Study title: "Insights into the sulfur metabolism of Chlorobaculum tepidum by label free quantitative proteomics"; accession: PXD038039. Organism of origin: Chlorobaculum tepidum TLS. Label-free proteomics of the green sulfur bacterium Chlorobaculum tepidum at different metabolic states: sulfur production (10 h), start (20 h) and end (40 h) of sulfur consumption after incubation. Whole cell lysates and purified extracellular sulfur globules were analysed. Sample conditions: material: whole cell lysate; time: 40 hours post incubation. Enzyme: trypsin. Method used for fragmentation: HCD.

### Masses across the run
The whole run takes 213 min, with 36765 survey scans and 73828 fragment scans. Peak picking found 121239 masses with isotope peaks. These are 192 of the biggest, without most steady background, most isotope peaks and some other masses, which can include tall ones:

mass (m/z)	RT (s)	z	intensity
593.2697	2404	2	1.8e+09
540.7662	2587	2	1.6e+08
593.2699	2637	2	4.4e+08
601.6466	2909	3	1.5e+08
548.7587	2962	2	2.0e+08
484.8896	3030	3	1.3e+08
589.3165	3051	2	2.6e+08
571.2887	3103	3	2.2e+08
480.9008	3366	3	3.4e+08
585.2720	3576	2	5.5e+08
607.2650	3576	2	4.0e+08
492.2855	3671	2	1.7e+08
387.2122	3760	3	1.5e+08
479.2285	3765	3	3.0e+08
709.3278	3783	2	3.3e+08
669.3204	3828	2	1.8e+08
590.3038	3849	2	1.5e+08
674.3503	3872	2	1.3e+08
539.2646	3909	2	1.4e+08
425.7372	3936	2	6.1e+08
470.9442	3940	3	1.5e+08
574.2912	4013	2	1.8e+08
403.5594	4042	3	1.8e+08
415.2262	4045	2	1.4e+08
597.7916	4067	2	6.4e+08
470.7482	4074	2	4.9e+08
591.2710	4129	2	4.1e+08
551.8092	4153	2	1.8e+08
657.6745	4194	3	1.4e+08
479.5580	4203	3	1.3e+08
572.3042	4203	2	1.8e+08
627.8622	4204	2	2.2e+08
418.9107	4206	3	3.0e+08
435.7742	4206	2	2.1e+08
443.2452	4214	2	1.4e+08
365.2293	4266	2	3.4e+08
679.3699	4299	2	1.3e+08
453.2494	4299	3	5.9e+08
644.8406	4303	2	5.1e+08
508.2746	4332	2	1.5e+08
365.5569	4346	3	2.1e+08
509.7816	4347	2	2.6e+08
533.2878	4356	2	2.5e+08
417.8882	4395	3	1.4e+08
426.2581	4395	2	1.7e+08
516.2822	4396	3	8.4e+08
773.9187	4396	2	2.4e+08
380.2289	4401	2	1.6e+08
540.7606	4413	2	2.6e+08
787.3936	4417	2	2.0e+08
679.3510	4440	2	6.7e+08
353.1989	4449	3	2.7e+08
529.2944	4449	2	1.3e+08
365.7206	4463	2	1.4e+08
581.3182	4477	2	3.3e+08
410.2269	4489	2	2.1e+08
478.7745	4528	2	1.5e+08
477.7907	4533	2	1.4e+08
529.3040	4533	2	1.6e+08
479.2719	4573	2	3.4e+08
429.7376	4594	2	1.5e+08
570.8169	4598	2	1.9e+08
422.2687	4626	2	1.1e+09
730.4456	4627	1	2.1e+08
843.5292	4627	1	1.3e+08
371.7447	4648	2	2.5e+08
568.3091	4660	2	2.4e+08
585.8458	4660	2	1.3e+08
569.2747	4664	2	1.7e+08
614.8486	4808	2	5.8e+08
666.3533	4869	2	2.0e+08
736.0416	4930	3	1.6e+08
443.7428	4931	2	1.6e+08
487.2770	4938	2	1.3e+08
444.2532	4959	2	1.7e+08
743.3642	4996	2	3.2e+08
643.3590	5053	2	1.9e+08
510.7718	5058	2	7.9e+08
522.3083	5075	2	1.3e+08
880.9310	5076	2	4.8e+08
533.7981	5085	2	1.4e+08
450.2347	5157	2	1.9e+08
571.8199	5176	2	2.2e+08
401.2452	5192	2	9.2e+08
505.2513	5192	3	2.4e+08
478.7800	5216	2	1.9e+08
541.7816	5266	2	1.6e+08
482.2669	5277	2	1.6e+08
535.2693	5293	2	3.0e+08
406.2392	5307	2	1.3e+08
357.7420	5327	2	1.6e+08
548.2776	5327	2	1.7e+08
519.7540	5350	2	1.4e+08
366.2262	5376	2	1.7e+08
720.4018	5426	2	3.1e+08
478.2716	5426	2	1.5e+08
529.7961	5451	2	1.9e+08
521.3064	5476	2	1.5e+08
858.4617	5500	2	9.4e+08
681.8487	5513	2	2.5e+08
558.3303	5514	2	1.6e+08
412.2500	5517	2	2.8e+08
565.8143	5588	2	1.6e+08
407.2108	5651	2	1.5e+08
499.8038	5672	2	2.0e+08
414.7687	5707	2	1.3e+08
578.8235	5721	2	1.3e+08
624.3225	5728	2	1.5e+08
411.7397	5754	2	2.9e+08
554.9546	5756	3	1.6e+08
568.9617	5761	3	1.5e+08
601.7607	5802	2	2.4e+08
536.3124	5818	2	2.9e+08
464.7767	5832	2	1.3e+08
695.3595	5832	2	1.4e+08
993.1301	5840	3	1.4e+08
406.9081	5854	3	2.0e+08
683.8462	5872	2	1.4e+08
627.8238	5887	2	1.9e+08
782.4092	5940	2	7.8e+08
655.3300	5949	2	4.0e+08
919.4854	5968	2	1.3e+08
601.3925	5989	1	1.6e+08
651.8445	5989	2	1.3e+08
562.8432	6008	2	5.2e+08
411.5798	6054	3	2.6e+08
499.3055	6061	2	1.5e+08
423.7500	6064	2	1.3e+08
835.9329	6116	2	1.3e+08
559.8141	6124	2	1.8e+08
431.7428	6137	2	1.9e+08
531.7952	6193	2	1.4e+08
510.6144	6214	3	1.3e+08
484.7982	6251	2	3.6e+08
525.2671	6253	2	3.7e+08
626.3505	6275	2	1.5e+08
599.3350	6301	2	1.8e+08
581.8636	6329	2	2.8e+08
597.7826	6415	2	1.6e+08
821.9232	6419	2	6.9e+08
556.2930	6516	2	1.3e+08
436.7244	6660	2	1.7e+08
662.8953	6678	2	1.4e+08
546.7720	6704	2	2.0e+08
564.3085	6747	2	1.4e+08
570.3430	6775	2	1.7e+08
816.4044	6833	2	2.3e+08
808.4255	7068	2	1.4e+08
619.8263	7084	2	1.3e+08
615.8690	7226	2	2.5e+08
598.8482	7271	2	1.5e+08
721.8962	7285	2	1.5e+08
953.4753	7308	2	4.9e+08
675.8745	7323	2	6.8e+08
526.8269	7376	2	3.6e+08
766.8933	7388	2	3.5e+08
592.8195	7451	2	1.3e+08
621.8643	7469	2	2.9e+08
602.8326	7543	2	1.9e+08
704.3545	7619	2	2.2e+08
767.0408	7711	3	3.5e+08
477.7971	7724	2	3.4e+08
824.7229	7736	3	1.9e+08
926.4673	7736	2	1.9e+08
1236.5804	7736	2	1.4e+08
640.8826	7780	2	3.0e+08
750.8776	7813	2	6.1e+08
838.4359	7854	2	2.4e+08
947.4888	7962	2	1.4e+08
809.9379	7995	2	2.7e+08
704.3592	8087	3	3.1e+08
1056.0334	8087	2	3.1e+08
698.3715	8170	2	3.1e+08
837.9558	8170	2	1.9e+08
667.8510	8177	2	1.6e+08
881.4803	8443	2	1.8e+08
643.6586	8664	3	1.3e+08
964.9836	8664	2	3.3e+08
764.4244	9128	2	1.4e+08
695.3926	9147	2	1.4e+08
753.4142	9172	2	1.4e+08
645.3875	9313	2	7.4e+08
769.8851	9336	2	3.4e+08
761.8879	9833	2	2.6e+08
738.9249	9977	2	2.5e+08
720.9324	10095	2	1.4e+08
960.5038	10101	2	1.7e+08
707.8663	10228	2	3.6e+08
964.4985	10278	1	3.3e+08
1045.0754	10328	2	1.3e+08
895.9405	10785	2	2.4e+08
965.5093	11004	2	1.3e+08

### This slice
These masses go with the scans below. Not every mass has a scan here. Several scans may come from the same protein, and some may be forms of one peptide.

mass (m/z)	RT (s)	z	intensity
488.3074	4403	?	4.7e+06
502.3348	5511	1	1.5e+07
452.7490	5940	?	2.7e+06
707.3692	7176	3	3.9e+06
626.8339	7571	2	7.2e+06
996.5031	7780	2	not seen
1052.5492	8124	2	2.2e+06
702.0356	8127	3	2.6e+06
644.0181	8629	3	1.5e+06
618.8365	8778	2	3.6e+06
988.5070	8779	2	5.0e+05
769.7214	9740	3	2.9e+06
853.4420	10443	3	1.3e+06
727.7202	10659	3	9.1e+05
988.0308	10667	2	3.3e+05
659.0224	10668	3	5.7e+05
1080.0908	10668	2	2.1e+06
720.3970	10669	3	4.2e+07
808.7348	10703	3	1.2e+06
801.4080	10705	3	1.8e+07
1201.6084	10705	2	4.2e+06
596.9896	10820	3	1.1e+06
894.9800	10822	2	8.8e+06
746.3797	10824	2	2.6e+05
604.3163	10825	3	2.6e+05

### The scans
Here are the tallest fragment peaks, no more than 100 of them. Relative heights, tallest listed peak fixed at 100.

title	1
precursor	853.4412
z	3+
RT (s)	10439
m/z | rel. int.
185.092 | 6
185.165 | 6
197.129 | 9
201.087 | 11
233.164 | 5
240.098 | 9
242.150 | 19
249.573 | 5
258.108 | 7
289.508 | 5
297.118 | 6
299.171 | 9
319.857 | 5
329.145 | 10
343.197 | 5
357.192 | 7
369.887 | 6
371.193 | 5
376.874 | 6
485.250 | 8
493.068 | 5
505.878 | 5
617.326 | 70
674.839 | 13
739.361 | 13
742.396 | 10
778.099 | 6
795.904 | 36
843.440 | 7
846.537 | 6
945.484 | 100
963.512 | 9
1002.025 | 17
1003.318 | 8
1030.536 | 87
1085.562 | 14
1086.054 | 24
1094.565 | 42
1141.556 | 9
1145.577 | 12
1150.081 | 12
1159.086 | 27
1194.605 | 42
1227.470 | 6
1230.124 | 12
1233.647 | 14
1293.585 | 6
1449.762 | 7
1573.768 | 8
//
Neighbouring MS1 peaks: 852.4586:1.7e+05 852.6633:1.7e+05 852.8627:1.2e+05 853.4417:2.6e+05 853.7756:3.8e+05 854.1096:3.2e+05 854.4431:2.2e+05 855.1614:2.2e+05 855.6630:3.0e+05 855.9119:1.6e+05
What each peak is: 963.512 is y10, 1233.647 is y13, 617.326 is y13²⁺, 674.839 is y14²⁺, 739.361 is y15²⁺, 795.904 is y16²⁺, 945.484 is y18²⁺, 1002.025 is y19²⁺, 1030.536 is y20²⁺, 1094.565 is y21²⁺, 1159.086 is y22²⁺, 1194.605 is y23²⁺, 1230.124 is y24²⁺, 242.150 is b3, 371.193 is b4, 742.396 is y8-NH3, 1145.577 is y12-NH3, 1573.768 is y16-NH3, 843.440 is y17-H2O²⁺, 1085.562 is y21-H2O²⁺, 1086.054 is y21-NH3²⁺, 1150.081 is y22-H2O²⁺, 343.197 is a4, 201.087 is internal AE, 240.098 is internal EQ-H2O, 258.108 is internal EQ, 299.171 is internal QGL, 329.145 is internal AEQ, 357.192 is internal GLW, 485.250 is internal QGLW
Best candidate: VAAEQGLWILEDAAQGFGGTVGGRR
Conf.: 99%
Source protein: DegT/DnrJ/EryC1/StrS family protein (CT1477, Q8KCE5)

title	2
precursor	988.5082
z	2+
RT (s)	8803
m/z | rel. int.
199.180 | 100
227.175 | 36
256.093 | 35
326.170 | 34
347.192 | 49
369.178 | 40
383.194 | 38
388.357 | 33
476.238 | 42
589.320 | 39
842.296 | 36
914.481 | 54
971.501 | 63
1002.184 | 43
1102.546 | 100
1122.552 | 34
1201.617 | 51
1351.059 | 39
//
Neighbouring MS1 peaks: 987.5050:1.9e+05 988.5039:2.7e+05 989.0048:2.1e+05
What each peak is: 347.192 is y3, 476.238 is y4, 589.320 is y5, 914.481 is y8, 971.501 is y9, 1102.546 is y10, 1201.617 is y11, 227.175 is b2, 199.180 is a2, 326.170 is internal PEV, 383.194 is internal GPEV
Best candidate: IIDSAQFVMGPEVLEAEK
Conf.: 90%
Source protein: DegT/DnrJ/EryC1/StrS family protein (CT1477, Q8KCE5)

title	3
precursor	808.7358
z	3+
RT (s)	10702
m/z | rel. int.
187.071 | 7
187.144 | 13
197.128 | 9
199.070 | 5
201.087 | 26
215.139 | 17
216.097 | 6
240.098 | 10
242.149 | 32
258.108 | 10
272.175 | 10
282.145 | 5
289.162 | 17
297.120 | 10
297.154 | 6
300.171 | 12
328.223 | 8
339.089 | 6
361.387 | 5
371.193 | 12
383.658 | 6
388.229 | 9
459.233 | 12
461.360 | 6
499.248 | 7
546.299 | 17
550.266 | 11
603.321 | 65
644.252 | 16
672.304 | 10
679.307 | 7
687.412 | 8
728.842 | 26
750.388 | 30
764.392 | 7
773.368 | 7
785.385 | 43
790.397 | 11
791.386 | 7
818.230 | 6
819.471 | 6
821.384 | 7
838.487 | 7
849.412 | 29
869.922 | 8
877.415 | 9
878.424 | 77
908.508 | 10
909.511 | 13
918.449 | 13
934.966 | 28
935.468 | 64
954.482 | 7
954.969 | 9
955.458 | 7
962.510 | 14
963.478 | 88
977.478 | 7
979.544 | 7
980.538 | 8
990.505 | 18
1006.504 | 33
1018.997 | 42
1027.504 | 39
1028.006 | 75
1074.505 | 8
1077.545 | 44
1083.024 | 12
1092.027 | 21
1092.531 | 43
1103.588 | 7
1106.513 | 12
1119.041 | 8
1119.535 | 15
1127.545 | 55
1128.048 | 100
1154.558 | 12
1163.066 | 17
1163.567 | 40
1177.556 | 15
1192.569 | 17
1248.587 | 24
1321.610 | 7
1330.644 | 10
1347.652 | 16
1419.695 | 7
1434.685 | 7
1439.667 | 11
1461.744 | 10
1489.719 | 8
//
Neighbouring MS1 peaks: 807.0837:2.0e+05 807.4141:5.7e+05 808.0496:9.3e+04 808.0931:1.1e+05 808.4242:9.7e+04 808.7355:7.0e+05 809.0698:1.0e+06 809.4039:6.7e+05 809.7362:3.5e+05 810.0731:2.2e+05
What each peak is: no assignments
Best candidate: no peptide assigned

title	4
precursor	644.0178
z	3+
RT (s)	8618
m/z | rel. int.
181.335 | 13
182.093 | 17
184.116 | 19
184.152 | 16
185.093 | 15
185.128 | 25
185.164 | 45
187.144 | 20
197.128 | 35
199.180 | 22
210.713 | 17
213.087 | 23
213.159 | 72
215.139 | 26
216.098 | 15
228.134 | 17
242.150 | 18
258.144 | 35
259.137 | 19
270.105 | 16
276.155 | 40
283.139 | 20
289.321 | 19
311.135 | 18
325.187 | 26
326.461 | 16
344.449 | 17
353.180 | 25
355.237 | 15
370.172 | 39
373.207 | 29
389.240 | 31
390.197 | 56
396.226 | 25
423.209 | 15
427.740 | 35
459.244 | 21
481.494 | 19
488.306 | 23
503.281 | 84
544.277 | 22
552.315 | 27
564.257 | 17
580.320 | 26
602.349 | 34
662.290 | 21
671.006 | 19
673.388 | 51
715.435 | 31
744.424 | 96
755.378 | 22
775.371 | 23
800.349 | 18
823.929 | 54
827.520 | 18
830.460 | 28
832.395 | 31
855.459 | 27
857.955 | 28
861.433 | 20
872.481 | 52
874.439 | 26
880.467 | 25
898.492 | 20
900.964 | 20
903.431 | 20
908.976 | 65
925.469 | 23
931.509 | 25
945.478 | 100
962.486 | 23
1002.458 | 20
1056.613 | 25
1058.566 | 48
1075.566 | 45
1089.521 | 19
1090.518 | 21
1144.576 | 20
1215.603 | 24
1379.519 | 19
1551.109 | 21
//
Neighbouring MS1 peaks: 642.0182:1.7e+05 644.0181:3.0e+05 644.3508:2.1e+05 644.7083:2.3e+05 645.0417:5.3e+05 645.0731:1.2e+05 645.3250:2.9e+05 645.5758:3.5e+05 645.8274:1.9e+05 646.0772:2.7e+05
What each peak is: 276.155 is y2, 390.197 is y3, 503.281 is y4, 602.349 is y5, 673.388 is y6, 744.424 is y7, 872.481 is y8, 1056.613 is y10, 823.929 is y15²⁺, 880.467 is y16²⁺, 908.976 is y17²⁺, 874.439 is b8, 945.478 is b9, 1058.566 is b10, 258.144 is y2-H2O, 855.459 is y8-NH3, 427.740 is y8-H2O²⁺, 242.150 is internal AAV
Best candidate: IGLN[+0.9840]GRFDAIQAAVINEK
Conf.: 90%
Source protein: DegT/DnrJ/EryC1/StrS family protein (CT1477, Q8KCE5)

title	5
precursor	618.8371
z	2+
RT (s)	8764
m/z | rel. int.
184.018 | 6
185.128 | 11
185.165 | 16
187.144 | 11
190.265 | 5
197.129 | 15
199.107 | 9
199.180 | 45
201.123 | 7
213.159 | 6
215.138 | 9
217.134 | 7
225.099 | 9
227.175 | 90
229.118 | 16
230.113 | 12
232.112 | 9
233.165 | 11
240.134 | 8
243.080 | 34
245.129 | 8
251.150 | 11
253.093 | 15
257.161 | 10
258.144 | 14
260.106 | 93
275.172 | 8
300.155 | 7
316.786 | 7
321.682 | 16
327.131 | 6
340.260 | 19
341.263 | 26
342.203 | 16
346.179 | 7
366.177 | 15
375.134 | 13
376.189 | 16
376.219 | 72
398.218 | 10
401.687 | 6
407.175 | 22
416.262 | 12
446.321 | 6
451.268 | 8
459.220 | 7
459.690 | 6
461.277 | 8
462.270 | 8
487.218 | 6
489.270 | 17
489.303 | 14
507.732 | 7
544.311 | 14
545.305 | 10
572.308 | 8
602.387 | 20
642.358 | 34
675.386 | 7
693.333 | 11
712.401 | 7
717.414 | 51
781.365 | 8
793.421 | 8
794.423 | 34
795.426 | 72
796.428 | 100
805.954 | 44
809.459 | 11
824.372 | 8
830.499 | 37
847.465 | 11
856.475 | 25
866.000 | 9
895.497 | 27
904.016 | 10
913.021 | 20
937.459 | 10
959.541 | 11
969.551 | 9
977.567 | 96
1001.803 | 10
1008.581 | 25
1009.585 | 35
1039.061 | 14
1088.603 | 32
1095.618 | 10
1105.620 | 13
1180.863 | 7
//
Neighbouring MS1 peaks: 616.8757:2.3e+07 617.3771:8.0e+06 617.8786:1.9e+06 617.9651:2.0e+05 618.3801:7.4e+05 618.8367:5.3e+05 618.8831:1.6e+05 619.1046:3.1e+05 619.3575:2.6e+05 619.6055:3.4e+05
What each peak is: 275.172 is y2, 376.219 is y3, 489.303 is y4, 602.387 is y5, 717.414 is y6, 830.499 is y7, 977.567 is y8, 1105.620 is y9, 260.106 is b2, 407.175 is b3, 257.161 is y2-H2O, 258.144 is y2-NH3, 1088.603 is y9-NH3, 544.311 is y9-H2O²⁺, 243.080 is b2-NH3, 232.112 is a2, 342.203 is internal IDL, 376.189 is internal FID, 489.270 is internal FIDL
Best candidate: MQFIDLITQK
Conf.: 99%
Source protein: DegT/DnrJ/EryC1/StrS family protein (CT1477, Q8KCE5)

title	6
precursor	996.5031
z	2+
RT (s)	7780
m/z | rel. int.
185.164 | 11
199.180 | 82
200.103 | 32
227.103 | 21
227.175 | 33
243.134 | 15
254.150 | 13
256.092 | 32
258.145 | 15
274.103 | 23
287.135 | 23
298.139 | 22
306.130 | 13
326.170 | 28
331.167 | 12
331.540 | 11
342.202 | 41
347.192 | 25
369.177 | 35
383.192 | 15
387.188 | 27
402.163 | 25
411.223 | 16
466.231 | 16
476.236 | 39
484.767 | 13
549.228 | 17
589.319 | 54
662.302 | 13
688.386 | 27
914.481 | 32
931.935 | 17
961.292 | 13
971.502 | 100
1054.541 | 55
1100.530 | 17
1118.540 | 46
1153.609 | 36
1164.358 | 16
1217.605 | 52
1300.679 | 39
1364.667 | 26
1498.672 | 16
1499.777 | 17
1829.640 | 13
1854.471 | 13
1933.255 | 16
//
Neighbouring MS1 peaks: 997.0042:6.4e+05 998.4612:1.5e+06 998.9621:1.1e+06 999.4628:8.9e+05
Compared with scan 2, this peptide measures about 15.99 Da heavier. Recurring here: that scan's b2, y3, y4, y5, y8 and y9. Moved by the same mass: scan 2's y10 to 1118.540, y11 to 1217.605.
What each peak is: 347.192 is y3, 476.236 is y4, 589.319 is y5, 688.386 is y6, 914.481 is y8, 971.502 is y9, 1118.540 is y10, 1217.605 is y11, 1364.667 is y12, 227.175 is b2, 342.202 is b3, 258.145 is y2-H2O, 1054.541 is y10-CH4SO, 1100.530 is y10-H2O, 1153.609 is y11-CH4SO, 1300.679 is y12-CH4SO, 1499.777 is y14-CH4SO, 411.223 is b4-H2O, 199.180 is a2, 200.103 is internal AQ, 227.103 is internal PE, 243.134 is internal LE, 256.092 is internal DSA-H2O, 274.103 is internal DSA, 287.135 is internal SAQ, 326.170 is internal PEV, 383.192 is internal GPEV, 387.188 is internal IDSA, 402.163 is internal DSAQ
Best candidate: IIDSAQFVM[+15.9949]GPEVLEAEK
Conf.: 99%
Source protein: DegT/DnrJ/EryC1/StrS family protein (CT1477, Q8KCE5)

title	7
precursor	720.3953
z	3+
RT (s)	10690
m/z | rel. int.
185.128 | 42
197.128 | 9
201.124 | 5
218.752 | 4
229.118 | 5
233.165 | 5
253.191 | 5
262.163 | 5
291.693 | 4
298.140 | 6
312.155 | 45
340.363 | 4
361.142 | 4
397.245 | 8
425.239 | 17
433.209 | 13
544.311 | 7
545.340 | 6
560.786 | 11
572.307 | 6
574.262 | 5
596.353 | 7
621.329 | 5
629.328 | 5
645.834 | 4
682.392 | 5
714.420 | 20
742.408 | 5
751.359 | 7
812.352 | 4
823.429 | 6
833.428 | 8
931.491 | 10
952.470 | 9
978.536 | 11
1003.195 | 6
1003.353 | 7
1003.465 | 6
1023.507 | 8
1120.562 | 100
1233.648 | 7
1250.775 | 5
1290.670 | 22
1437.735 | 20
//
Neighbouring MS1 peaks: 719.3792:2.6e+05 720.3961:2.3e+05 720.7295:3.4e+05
What each peak is: 545.340 is y4, 823.429 is y6, 952.470 is y7, 1023.507 is y8, 1120.562 is y9, 560.786 is y9²⁺, 1233.648 is y10, 1290.670 is y11, 645.834 is y11²⁺, 1437.735 is y12, 833.428 is y14²⁺, 931.491 is y16²⁺, 621.329 is y16³⁺, 185.128 is b2, 197.128 is internal PV, 201.124 is internal DL-CO, 229.118 is internal DL, 298.140 is internal PAE, 312.155 is internal PVD, 425.239 is internal IPVD, 433.209 is internal DLFG, 572.307 is internal PVDLF, 629.328 is internal PVDLFG
Best candidate: ALIPVDLFGLPAEYDRLEK
Conf.: 99%
Source protein: DegT/DnrJ/EryC1/StrS family protein (CT1477, Q8KCE5)

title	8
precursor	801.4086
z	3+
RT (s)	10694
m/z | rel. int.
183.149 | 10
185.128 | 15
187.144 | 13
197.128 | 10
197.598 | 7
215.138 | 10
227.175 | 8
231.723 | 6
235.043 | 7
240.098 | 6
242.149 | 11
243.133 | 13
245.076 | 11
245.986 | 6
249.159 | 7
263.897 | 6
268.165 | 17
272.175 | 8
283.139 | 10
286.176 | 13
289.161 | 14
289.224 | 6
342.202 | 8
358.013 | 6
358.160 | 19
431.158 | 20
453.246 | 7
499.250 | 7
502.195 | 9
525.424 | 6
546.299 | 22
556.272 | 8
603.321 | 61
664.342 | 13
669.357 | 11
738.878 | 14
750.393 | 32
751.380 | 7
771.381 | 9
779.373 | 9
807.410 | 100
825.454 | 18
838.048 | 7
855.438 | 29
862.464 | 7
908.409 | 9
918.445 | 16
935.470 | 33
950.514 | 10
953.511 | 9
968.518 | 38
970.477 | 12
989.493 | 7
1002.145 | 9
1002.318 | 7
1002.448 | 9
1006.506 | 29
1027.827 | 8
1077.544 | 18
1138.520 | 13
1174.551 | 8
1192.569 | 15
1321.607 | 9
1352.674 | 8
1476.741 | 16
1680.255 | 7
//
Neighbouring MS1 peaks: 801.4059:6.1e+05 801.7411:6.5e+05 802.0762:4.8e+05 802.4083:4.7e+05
Compared with scan 1, the neutral mass is about 156.10 Da lighter. Shared peaks include that scan's b3. Shifted by that mass: scan 1's y10 to 807.410 (y9 here), y13 to 1077.544 (y12 here).
What each peak is: 289.161 is y3, 546.299 is y6, 603.321 is y7, 750.393 is y8, 807.410 is y9, 935.470 is y10, 1006.506 is y11, 1077.544 is y12, 1192.569 is y13, 1321.607 is y14, 242.149 is b3, 499.250 is b5, 556.272 is b6, 669.357 is b7, 855.438 is b8, 968.518 is b9, 918.445 is y10-NH3, 1174.551 is y13-H2O, 950.514 is b9-H2O, 215.138 is internal LE-CO, 227.175 is internal IL, 243.133 is internal LE, 245.076 is internal ED, 358.160 is internal LED
Best candidate: VAAEQGLWILEDAAQGFGGTVGGR
Conf.: 99%
Source protein: DegT/DnrJ/EryC1/StrS family protein (CT1477, Q8KCE5)

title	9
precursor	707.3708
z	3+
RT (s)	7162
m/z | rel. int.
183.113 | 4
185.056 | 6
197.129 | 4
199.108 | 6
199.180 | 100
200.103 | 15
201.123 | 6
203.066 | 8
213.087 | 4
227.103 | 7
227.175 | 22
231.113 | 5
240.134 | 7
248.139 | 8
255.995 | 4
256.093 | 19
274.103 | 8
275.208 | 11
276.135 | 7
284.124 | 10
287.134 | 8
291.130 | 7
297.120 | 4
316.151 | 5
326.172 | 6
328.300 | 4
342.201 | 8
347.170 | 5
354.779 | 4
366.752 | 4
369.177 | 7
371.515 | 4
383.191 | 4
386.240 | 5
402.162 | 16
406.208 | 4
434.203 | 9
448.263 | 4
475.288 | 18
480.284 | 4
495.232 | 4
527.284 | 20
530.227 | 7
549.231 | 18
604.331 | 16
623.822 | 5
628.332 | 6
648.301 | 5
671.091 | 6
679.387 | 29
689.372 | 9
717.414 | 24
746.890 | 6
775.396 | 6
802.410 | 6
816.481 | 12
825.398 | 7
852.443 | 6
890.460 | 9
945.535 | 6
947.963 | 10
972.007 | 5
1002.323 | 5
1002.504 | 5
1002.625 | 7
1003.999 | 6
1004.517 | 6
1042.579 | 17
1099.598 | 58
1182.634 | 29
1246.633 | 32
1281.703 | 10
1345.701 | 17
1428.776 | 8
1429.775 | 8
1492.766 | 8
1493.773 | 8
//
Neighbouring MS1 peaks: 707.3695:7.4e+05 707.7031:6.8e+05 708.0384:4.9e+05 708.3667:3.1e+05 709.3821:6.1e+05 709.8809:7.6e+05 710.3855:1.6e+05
Relative to scan 6, this peptide measures about 128.10 Da heavier. Shared peaks include scan 6's b2 and b3. Shifted by that mass: that scan's y3 to 475.288 (y4 here), y4 to 604.331 (y5 here), y5 to 717.414 (y6 here), y6 to 816.481 (y7 here), y8 to 1042.579 (y9 here).
What each peak is: 275.208 is y2, 475.288 is y4, 604.331 is y5, 717.414 is y6, 816.481 is y7, 945.535 is y8, 1042.579 is y9, 1099.598 is y10, 1246.633 is y11, 623.822 is y11²⁺, 1345.701 is y12, 1492.766 is y13, 746.890 is y13²⁺, 1003.999 is y18²⁺, 227.175 is b2, 342.201 is b3, 628.332 is b6, 775.396 is b7, 386.240 is y3-H2O, 1182.634 is y11-CH4SO, 1281.703 is y12-CH4SO, 1428.776 is y13-CH4SO, 802.410 is y14-NH3²⁺, 972.007 is y18-CH4SO²⁺, 199.180 is a2, 185.056 is internal DS-H2O, 199.108 is internal PE-CO, 200.103 is internal AQ, 203.066 is internal DS, 227.103 is internal PE, 248.139 is internal QF-CO, 256.093 is internal DSA-H2O, 274.103 is internal DSA, 276.135 is internal QF, 284.124 is internal GPE, 287.134 is internal SAQ, 316.151 is internal IDS, 326.172 is internal PEV, 347.170 is internal AQF, 383.191 is internal GPEV, 402.162 is internal DSAQ, 434.203 is internal SAQF, 1429.775 is y13-CH4SO 13C, 1493.773 is y13 13C
Best candidate: IIDSAQFVM[+15.9949]GPEVLEAEKK
Conf.: 99%
Source protein: DegT/DnrJ/EryC1/StrS family protein (CT1477, Q8KCE5)

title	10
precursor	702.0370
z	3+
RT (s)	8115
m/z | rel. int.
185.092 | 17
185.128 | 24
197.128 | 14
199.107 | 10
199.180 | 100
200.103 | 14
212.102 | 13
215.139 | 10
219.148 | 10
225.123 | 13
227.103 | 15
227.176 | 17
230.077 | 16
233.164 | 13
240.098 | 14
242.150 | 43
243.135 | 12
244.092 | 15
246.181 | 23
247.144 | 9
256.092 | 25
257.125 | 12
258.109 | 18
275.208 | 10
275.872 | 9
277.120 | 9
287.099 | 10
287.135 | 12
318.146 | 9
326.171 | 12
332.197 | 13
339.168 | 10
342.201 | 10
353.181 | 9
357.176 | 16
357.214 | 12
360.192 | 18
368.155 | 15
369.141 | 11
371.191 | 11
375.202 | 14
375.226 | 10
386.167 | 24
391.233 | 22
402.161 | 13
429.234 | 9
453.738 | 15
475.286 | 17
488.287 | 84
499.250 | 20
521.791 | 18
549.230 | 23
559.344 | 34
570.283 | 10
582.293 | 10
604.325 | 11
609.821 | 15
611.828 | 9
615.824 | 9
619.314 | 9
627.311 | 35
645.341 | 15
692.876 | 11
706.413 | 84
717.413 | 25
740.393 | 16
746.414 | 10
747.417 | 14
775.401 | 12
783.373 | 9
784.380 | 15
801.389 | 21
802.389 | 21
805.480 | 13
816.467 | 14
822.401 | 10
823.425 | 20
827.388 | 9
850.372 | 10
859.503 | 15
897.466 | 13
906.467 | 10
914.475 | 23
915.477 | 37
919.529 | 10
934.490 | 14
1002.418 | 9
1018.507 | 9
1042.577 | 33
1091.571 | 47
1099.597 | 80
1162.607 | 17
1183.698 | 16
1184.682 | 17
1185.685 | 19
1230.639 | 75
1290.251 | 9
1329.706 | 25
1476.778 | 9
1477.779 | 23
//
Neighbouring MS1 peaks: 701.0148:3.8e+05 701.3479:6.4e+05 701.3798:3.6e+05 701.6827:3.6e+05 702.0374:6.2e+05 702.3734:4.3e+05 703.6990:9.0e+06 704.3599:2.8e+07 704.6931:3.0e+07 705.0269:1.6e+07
Compared with scan 9, the neutral mass is about 16.00 Da lighter. Recurring here: that scan's b3, b7, y2, y4, y5, y6, y9 and y10. Shifted by that mass, divided by the ion's charge: that scan's y11 to 1230.639, y11²⁺ to 615.824, y12 to 1329.706, y13 to 1476.778.
What each peak is: 275.208 is y2, 475.286 is y4, 604.325 is y5, 717.413 is y6, 1042.577 is y9, 521.791 is y9²⁺, 1099.597 is y10, 1230.639 is y11, 615.824 is y11²⁺, 1329.706 is y12, 1476.778 is y13, 227.176 is b2, 342.201 is b3, 429.234 is b4, 775.401 is b7, 199.180 is a2, 287.135 is internal SAQ, 326.171 is internal PEV, 375.202 is internal QFV, 402.161 is internal DSAQ
Best candidate: IIDSAQFVMGPEVLEAEKK
Conf.: 99%
Source protein: DegT/DnrJ/EryC1/StrS family protein (CT1477, Q8KCE5)
Looks chimeric with: LQEQQLTTAGDNVFALEVK (3+), giving 242.150 is b2, 246.181 is y2, 371.191 is b3, 375.226 is y3, 499.250 is b4, 559.344 is y5, 627.311 is b5, 706.413 is y6, 740.393 is b6, 805.480 is y7, 919.529 is y8, 1091.571 is y10, 1162.607 is y11, 1477.779 is y14

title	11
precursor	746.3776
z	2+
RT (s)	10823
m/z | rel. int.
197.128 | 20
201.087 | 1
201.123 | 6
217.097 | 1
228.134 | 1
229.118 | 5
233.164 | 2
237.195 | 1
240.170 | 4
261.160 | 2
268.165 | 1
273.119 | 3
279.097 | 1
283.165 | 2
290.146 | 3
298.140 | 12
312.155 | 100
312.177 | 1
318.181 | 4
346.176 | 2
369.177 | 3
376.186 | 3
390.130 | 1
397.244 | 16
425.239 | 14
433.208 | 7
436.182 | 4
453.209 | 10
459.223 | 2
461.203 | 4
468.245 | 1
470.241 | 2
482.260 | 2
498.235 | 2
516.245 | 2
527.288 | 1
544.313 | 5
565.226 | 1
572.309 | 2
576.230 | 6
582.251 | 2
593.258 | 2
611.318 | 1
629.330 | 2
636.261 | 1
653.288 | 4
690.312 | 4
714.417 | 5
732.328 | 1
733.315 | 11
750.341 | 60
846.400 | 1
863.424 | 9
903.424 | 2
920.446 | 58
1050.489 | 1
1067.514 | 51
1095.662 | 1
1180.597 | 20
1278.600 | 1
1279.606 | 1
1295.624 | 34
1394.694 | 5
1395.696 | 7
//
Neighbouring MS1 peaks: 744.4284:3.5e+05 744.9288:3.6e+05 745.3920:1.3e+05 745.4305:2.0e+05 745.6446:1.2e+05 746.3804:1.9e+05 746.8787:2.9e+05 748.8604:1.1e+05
What each peak is: 290.146 is y2, 453.209 is y3, 582.251 is y4, 653.288 is y5, 750.341 is y6, 863.424 is y7, 920.446 is y8, 1067.514 is y9, 1180.597 is y10, 1295.624 is y11, 1394.694 is y12, 197.128 is b2, 312.155 is b3, 425.239 is b4, 572.309 is b5, 629.330 is b6, 273.119 is y2-NH3, 436.182 is y3-NH3, 565.226 is y4-NH3, 636.261 is y5-NH3, 732.328 is y6-H2O, 733.315 is y6-NH3, 846.400 is y7-NH3, 903.424 is y8-NH3, 1050.489 is y9-NH3, 1278.600 is y11-NH3, 611.318 is b6-H2O, 397.244 is a4, 544.313 is a5, 201.087 is internal AE, 201.123 is internal DL-CO, 229.118 is internal DL, 233.164 is internal LF-CO, 261.160 is internal LF, 268.165 is internal GLP, 279.097 is internal YD, 298.140 is internal PAE, 318.181 is internal LFG, 376.186 is internal DLF, 433.208 is internal DLFG, 461.203 is internal PAEY, 576.230 is internal PAEYD, 1279.606 is y11-NH3 13C, 1395.696 is y12 13C
Best candidate: PVDLFGLPAEYDR
Conf.: 99%
Source protein: DegT/DnrJ/EryC1/StrS family protein (CT1477, Q8KCE5)

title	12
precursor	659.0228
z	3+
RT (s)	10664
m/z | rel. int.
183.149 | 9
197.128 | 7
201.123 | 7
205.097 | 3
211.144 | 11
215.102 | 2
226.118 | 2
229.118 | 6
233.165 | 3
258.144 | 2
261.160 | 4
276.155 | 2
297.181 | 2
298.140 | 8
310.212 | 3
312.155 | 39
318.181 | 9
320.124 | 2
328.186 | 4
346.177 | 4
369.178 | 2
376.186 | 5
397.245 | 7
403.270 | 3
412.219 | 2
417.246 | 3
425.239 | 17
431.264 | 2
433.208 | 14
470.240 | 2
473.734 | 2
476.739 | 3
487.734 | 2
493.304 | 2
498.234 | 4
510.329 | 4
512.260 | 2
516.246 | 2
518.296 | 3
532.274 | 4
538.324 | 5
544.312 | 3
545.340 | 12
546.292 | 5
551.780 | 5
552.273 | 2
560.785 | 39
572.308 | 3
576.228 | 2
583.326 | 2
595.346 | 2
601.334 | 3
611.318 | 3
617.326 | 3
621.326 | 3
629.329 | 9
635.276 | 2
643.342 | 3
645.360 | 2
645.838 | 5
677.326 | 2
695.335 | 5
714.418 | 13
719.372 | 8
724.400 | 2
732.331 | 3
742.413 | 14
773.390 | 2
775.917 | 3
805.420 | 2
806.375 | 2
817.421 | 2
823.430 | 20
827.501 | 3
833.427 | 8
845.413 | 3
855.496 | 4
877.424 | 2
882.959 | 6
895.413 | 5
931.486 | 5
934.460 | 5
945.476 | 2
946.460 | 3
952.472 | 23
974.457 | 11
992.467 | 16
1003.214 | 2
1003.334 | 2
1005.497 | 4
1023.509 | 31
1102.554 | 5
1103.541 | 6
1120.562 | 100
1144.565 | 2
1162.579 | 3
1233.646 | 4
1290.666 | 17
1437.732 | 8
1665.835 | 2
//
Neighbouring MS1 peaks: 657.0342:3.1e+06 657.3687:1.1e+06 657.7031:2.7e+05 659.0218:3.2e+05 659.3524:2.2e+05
Compared with scan 7, the neutral mass is about 184.12 Da lighter. The two peak together, so the shorter may have broken off the longer in the ion source. The peaks in common include that scan's y9²⁺, y10, y11, y11²⁺, y12, y14²⁺, y16²⁺ and y16³⁺.
What each peak is: 276.155 is y2, 545.340 is y4, 823.430 is y6, 412.219 is y6²⁺, 952.472 is y7, 476.739 is y7²⁺, 1023.509 is y8, 512.260 is y8²⁺, 1120.562 is y9, 560.785 is y9²⁺, 1233.646 is y10, 617.326 is y10²⁺, 1290.666 is y11, 645.838 is y11²⁺, 1437.732 is y12, 719.372 is y12²⁺, 775.917 is y13²⁺, 1665.835 is y14, 833.427 is y14²⁺, 882.959 is y15²⁺, 931.486 is y16²⁺, 621.326 is y16³⁺, 211.144 is b2, 310.212 is b3, 425.239 is b4, 538.324 is b5, 742.413 is b7, 855.496 is b8, 258.144 is y2-H2O, 643.342 is y5-NH3, 805.420 is y6-H2O, 934.460 is y7-H2O, 1005.497 is y8-H2O, 1102.554 is y9-H2O, 1103.541 is y9-NH3, 551.780 is y9-H2O²⁺, 552.273 is y9-NH3²⁺, 724.400 is b7-H2O, 183.149 is a2, 397.245 is a4, 510.329 is a5, 714.418 is a7, 827.501 is a8, 197.128 is internal PV, 201.123 is internal DL-CO, 205.097 is internal FG, 215.102 is internal VD, 229.118 is internal DL, 233.165 is internal LF-CO, 261.160 is internal LF, 298.140 is internal PAE, 312.155 is internal PVD, 318.181 is internal LFG, 328.186 is internal VDL, 376.186 is internal DLF, 431.264 is internal LFGL, 433.208 is internal DLFG, 572.308 is internal PVDLF, 576.228 is internal PAEYD, 629.329 is internal PVDLFG, 732.331 is internal PAEYDR
Best candidate: IPVDLFGLPAEYDRLEK
Conf.: 99%
Source protein: DegT/DnrJ/EryC1/StrS family protein (CT1477, Q8KCE5)

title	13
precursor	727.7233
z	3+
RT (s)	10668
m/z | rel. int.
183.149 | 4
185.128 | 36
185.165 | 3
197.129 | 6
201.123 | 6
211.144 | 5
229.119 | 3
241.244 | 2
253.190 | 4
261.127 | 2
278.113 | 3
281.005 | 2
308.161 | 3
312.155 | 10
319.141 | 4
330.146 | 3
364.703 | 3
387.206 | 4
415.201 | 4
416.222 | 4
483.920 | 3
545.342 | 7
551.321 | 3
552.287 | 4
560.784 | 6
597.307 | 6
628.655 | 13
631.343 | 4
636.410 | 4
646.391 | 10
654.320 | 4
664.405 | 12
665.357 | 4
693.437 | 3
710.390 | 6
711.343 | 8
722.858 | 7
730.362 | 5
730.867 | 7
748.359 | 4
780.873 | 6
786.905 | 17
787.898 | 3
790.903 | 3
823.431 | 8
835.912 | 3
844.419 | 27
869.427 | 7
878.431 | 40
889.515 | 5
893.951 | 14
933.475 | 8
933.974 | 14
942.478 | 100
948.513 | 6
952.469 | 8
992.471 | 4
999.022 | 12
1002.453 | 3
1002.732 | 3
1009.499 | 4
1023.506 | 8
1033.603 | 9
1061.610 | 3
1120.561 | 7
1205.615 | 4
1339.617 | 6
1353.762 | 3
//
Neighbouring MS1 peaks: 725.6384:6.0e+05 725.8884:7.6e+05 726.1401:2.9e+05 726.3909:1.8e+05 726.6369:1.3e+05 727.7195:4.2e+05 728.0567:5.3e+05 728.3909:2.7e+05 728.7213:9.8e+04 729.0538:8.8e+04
Compared with scan 7, the neutral mass is about 21.98 Da heavier. Shared peaks include scan 7's b2, y4, y6, y7, y8, y9 and y9²⁺. Shifted by that mass, divided by the ion's charge: that scan's y14²⁺ to 844.419, y16²⁺ to 942.478, y16³⁺ to 628.655.
What each peak is: 545.342 is y4, 823.431 is y6, 952.469 is y7, 1023.506 is y8, 1120.561 is y9, 560.784 is y9²⁺, 844.419 is y14²⁺, 893.951 is y15²⁺, 942.478 is y16²⁺, 628.655 is y16³⁺, 999.022 is y17²⁺, 185.128 is b2, 631.343 is b6, 948.513 is b9, 1061.610 is b10, 835.912 is y14-NH3²⁺, 933.475 is y16-H2O²⁺, 933.974 is y16-NH3²⁺, 1033.603 is a10, 183.149 is internal IP-CO, 197.129 is internal PV, 211.144 is internal IP
Best candidate: ALIPVDLFGLPAEYDRLEK with a sodium ion in place of a proton (+21.982 Da) (unlocalised)
Conf.: 90%
Source protein: DegT/DnrJ/EryC1/StrS family protein (CT1477, Q8KCE5)

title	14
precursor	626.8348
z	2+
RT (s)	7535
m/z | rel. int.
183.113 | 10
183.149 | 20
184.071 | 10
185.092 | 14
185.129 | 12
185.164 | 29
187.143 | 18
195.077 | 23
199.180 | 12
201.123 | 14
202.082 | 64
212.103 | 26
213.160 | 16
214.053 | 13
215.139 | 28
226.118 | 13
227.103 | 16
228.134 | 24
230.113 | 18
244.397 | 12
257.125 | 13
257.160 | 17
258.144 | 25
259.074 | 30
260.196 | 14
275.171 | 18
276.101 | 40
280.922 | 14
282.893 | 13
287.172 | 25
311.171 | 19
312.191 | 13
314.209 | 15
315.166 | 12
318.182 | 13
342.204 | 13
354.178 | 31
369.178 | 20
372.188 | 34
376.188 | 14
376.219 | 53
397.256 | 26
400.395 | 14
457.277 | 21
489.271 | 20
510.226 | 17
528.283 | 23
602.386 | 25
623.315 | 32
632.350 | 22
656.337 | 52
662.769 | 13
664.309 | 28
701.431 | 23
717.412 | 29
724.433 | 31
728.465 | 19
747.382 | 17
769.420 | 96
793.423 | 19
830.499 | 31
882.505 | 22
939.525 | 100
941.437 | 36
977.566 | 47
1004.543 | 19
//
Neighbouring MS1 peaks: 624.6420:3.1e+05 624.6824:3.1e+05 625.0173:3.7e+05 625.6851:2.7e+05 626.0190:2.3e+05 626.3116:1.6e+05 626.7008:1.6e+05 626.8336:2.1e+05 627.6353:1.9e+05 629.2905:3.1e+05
Relative to scan 5, the neutral mass is about 16.00 Da heavier. Recurring here: scan 5's y2, y3, y5, y6, y7 and y8. Moved by the same mass: scan 5's b2 to 276.101.
What each peak is: 275.171 is y2, 376.219 is y3, 602.386 is y5, 717.412 is y6, 830.499 is y7, 977.566 is y8, 276.101 is b2, 257.160 is y2-H2O, 258.144 is y2-NH3, 212.103 is b2-CH4SO, 259.074 is b2-NH3
Best candidate: M[+15.9949]QFIDLITQK
Conf.: 99%
Source protein: DegT/DnrJ/EryC1/StrS family protein (CT1477, Q8KCE5)

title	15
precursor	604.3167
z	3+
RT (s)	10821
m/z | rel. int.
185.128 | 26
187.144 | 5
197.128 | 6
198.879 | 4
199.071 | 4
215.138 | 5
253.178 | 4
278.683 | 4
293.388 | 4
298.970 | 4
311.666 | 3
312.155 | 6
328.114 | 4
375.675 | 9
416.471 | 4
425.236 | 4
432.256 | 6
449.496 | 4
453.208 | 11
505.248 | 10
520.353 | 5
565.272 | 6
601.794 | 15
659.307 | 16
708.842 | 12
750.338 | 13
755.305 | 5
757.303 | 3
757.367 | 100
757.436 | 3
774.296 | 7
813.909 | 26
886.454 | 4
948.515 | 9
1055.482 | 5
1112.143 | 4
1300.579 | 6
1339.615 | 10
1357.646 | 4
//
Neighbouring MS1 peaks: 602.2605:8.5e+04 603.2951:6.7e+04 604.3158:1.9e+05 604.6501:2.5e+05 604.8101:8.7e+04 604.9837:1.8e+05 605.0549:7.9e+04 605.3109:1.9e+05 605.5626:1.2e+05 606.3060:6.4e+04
What each peak is: 453.208 is y3, 750.338 is y6, 375.675 is y6²⁺, 659.307 is y11²⁺, 708.842 is y12²⁺, 757.367 is y13²⁺, 505.248 is y13³⁺, 813.909 is y14²⁺, 185.128 is b2, 948.515 is b9, 1300.579 is y11-NH3, 197.128 is internal PV
Best candidate: ALIPVDLFGLPAEYDR with a sodium ion in place of a proton (+21.982 Da); the site is not settled
Conf.: 40%
Source protein: DegT/DnrJ/EryC1/StrS family protein (CT1477, Q8KCE5), if the peptide is right

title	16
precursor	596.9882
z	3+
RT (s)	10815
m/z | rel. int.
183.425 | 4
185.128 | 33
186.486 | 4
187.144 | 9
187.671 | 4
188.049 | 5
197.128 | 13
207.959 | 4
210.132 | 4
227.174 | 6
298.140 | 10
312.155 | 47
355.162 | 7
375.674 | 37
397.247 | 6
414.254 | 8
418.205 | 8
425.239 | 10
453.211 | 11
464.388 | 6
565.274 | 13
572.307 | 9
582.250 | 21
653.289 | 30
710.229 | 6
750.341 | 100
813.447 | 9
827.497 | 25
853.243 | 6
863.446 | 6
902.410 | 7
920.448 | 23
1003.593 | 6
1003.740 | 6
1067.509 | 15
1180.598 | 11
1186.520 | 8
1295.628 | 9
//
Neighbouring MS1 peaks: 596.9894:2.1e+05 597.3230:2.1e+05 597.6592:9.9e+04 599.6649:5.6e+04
Against scan 11, the neutral mass is about 297.20 Da heavier. Recurring here: scan 11's y3, y4, y5, y6, y8, y9, y10 and y11.
What each peak is: 453.211 is y3, 582.250 is y4, 653.289 is y5, 750.341 is y6, 375.674 is y6²⁺, 920.448 is y8, 1067.509 is y9, 1180.598 is y10, 1295.628 is y11, 185.128 is b2, 197.128 is internal PV, 227.174 is internal LI, 298.140 is internal PAE, 312.155 is internal PVD, 425.239 is internal IPVD, 572.307 is internal PVDLF
Best candidate: ALIPVDLFGLPAEYDR
Conf.: 99%
Source protein: DegT/DnrJ/EryC1/StrS family protein (CT1477, Q8KCE5)

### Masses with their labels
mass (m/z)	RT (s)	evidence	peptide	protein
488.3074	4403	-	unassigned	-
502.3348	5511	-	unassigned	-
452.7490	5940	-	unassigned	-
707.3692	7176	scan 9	IIDSAQFVM[+15.9949]GPEVLEAEKK	DegT/DnrJ/EryC1/StrS family protein (Q8KCE5)
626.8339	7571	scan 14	M[+15.9949]QFIDLITQK	DegT/DnrJ/EryC1/StrS family protein (Q8KCE5)
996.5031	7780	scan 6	IIDSAQFVM[+15.9949]GPEVLEAEK	DegT/DnrJ/EryC1/StrS family protein (Q8KCE5)
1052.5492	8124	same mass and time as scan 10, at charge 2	IIDSAQFVMGPEVLEAEKK	DegT/DnrJ/EryC1/StrS family protein (Q8KCE5)
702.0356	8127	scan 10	IIDSAQFVMGPEVLEAEKK	DegT/DnrJ/EryC1/StrS family protein (Q8KCE5)
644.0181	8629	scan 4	IGLN[+0.9840]GRFDAIQAAVINEK	DegT/DnrJ/EryC1/StrS family protein (Q8KCE5)
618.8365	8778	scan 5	MQFIDLITQK	DegT/DnrJ/EryC1/StrS family protein (Q8KCE5)
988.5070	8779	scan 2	IIDSAQFVMGPEVLEAEK	DegT/DnrJ/EryC1/StrS family protein (Q8KCE5)
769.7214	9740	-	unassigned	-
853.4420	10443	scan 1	VAAEQGLWILEDAAQGFGGTVGGRR	DegT/DnrJ/EryC1/StrS family protein (Q8KCE5)
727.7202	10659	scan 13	ALIPVDLFGLPAEYDRLEK with a sodium ion in place of a proton (+21.982 Da); the site is not settled	DegT/DnrJ/EryC1/StrS family protein (Q8KCE5)
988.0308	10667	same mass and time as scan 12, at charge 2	IPVDLFGLPAEYDRLEK	DegT/DnrJ/EryC1/StrS family protein (Q8KCE5)
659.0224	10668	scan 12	IPVDLFGLPAEYDRLEK	DegT/DnrJ/EryC1/StrS family protein (Q8KCE5)
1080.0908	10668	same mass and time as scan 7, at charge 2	ALIPVDLFGLPAEYDRLEK	DegT/DnrJ/EryC1/StrS family protein (Q8KCE5)
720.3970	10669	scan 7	ALIPVDLFGLPAEYDRLEK	DegT/DnrJ/EryC1/StrS family protein (Q8KCE5)
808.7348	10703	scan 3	unassigned	-
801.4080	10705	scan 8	VAAEQGLWILEDAAQGFGGTVGGR	DegT/DnrJ/EryC1/StrS family protein (Q8KCE5)
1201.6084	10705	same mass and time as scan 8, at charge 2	VAAEQGLWILEDAAQGFGGTVGGR	DegT/DnrJ/EryC1/StrS family protein (Q8KCE5)
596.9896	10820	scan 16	ALIPVDLFGLPAEYDR	DegT/DnrJ/EryC1/StrS family protein (Q8KCE5)
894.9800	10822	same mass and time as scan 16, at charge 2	ALIPVDLFGLPAEYDR	DegT/DnrJ/EryC1/StrS family protein (Q8KCE5)
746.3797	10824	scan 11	PVDLFGLPAEYDR	DegT/DnrJ/EryC1/StrS family protein (Q8KCE5)
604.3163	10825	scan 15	ALIPVDLFGLPAEYDR + a sodium ion in place of a proton (+21.982 Da) (site open) (only a guess)	DegT/DnrJ/EryC1/StrS family protein (Q8KCE5), if the peptide is right

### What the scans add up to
- Scans 1, 2, 4, 5, 6, 7, 8, 9, 10, 11, 12, 13, 14 and 16: 10 peptides of DegT/DnrJ/EryC1/StrS family protein (CT1477, Q8KCE5). These scans cover residues 1-10, 24-42, 131-174 and 230-247 of its 371 residues. Scan 15 may belong here too.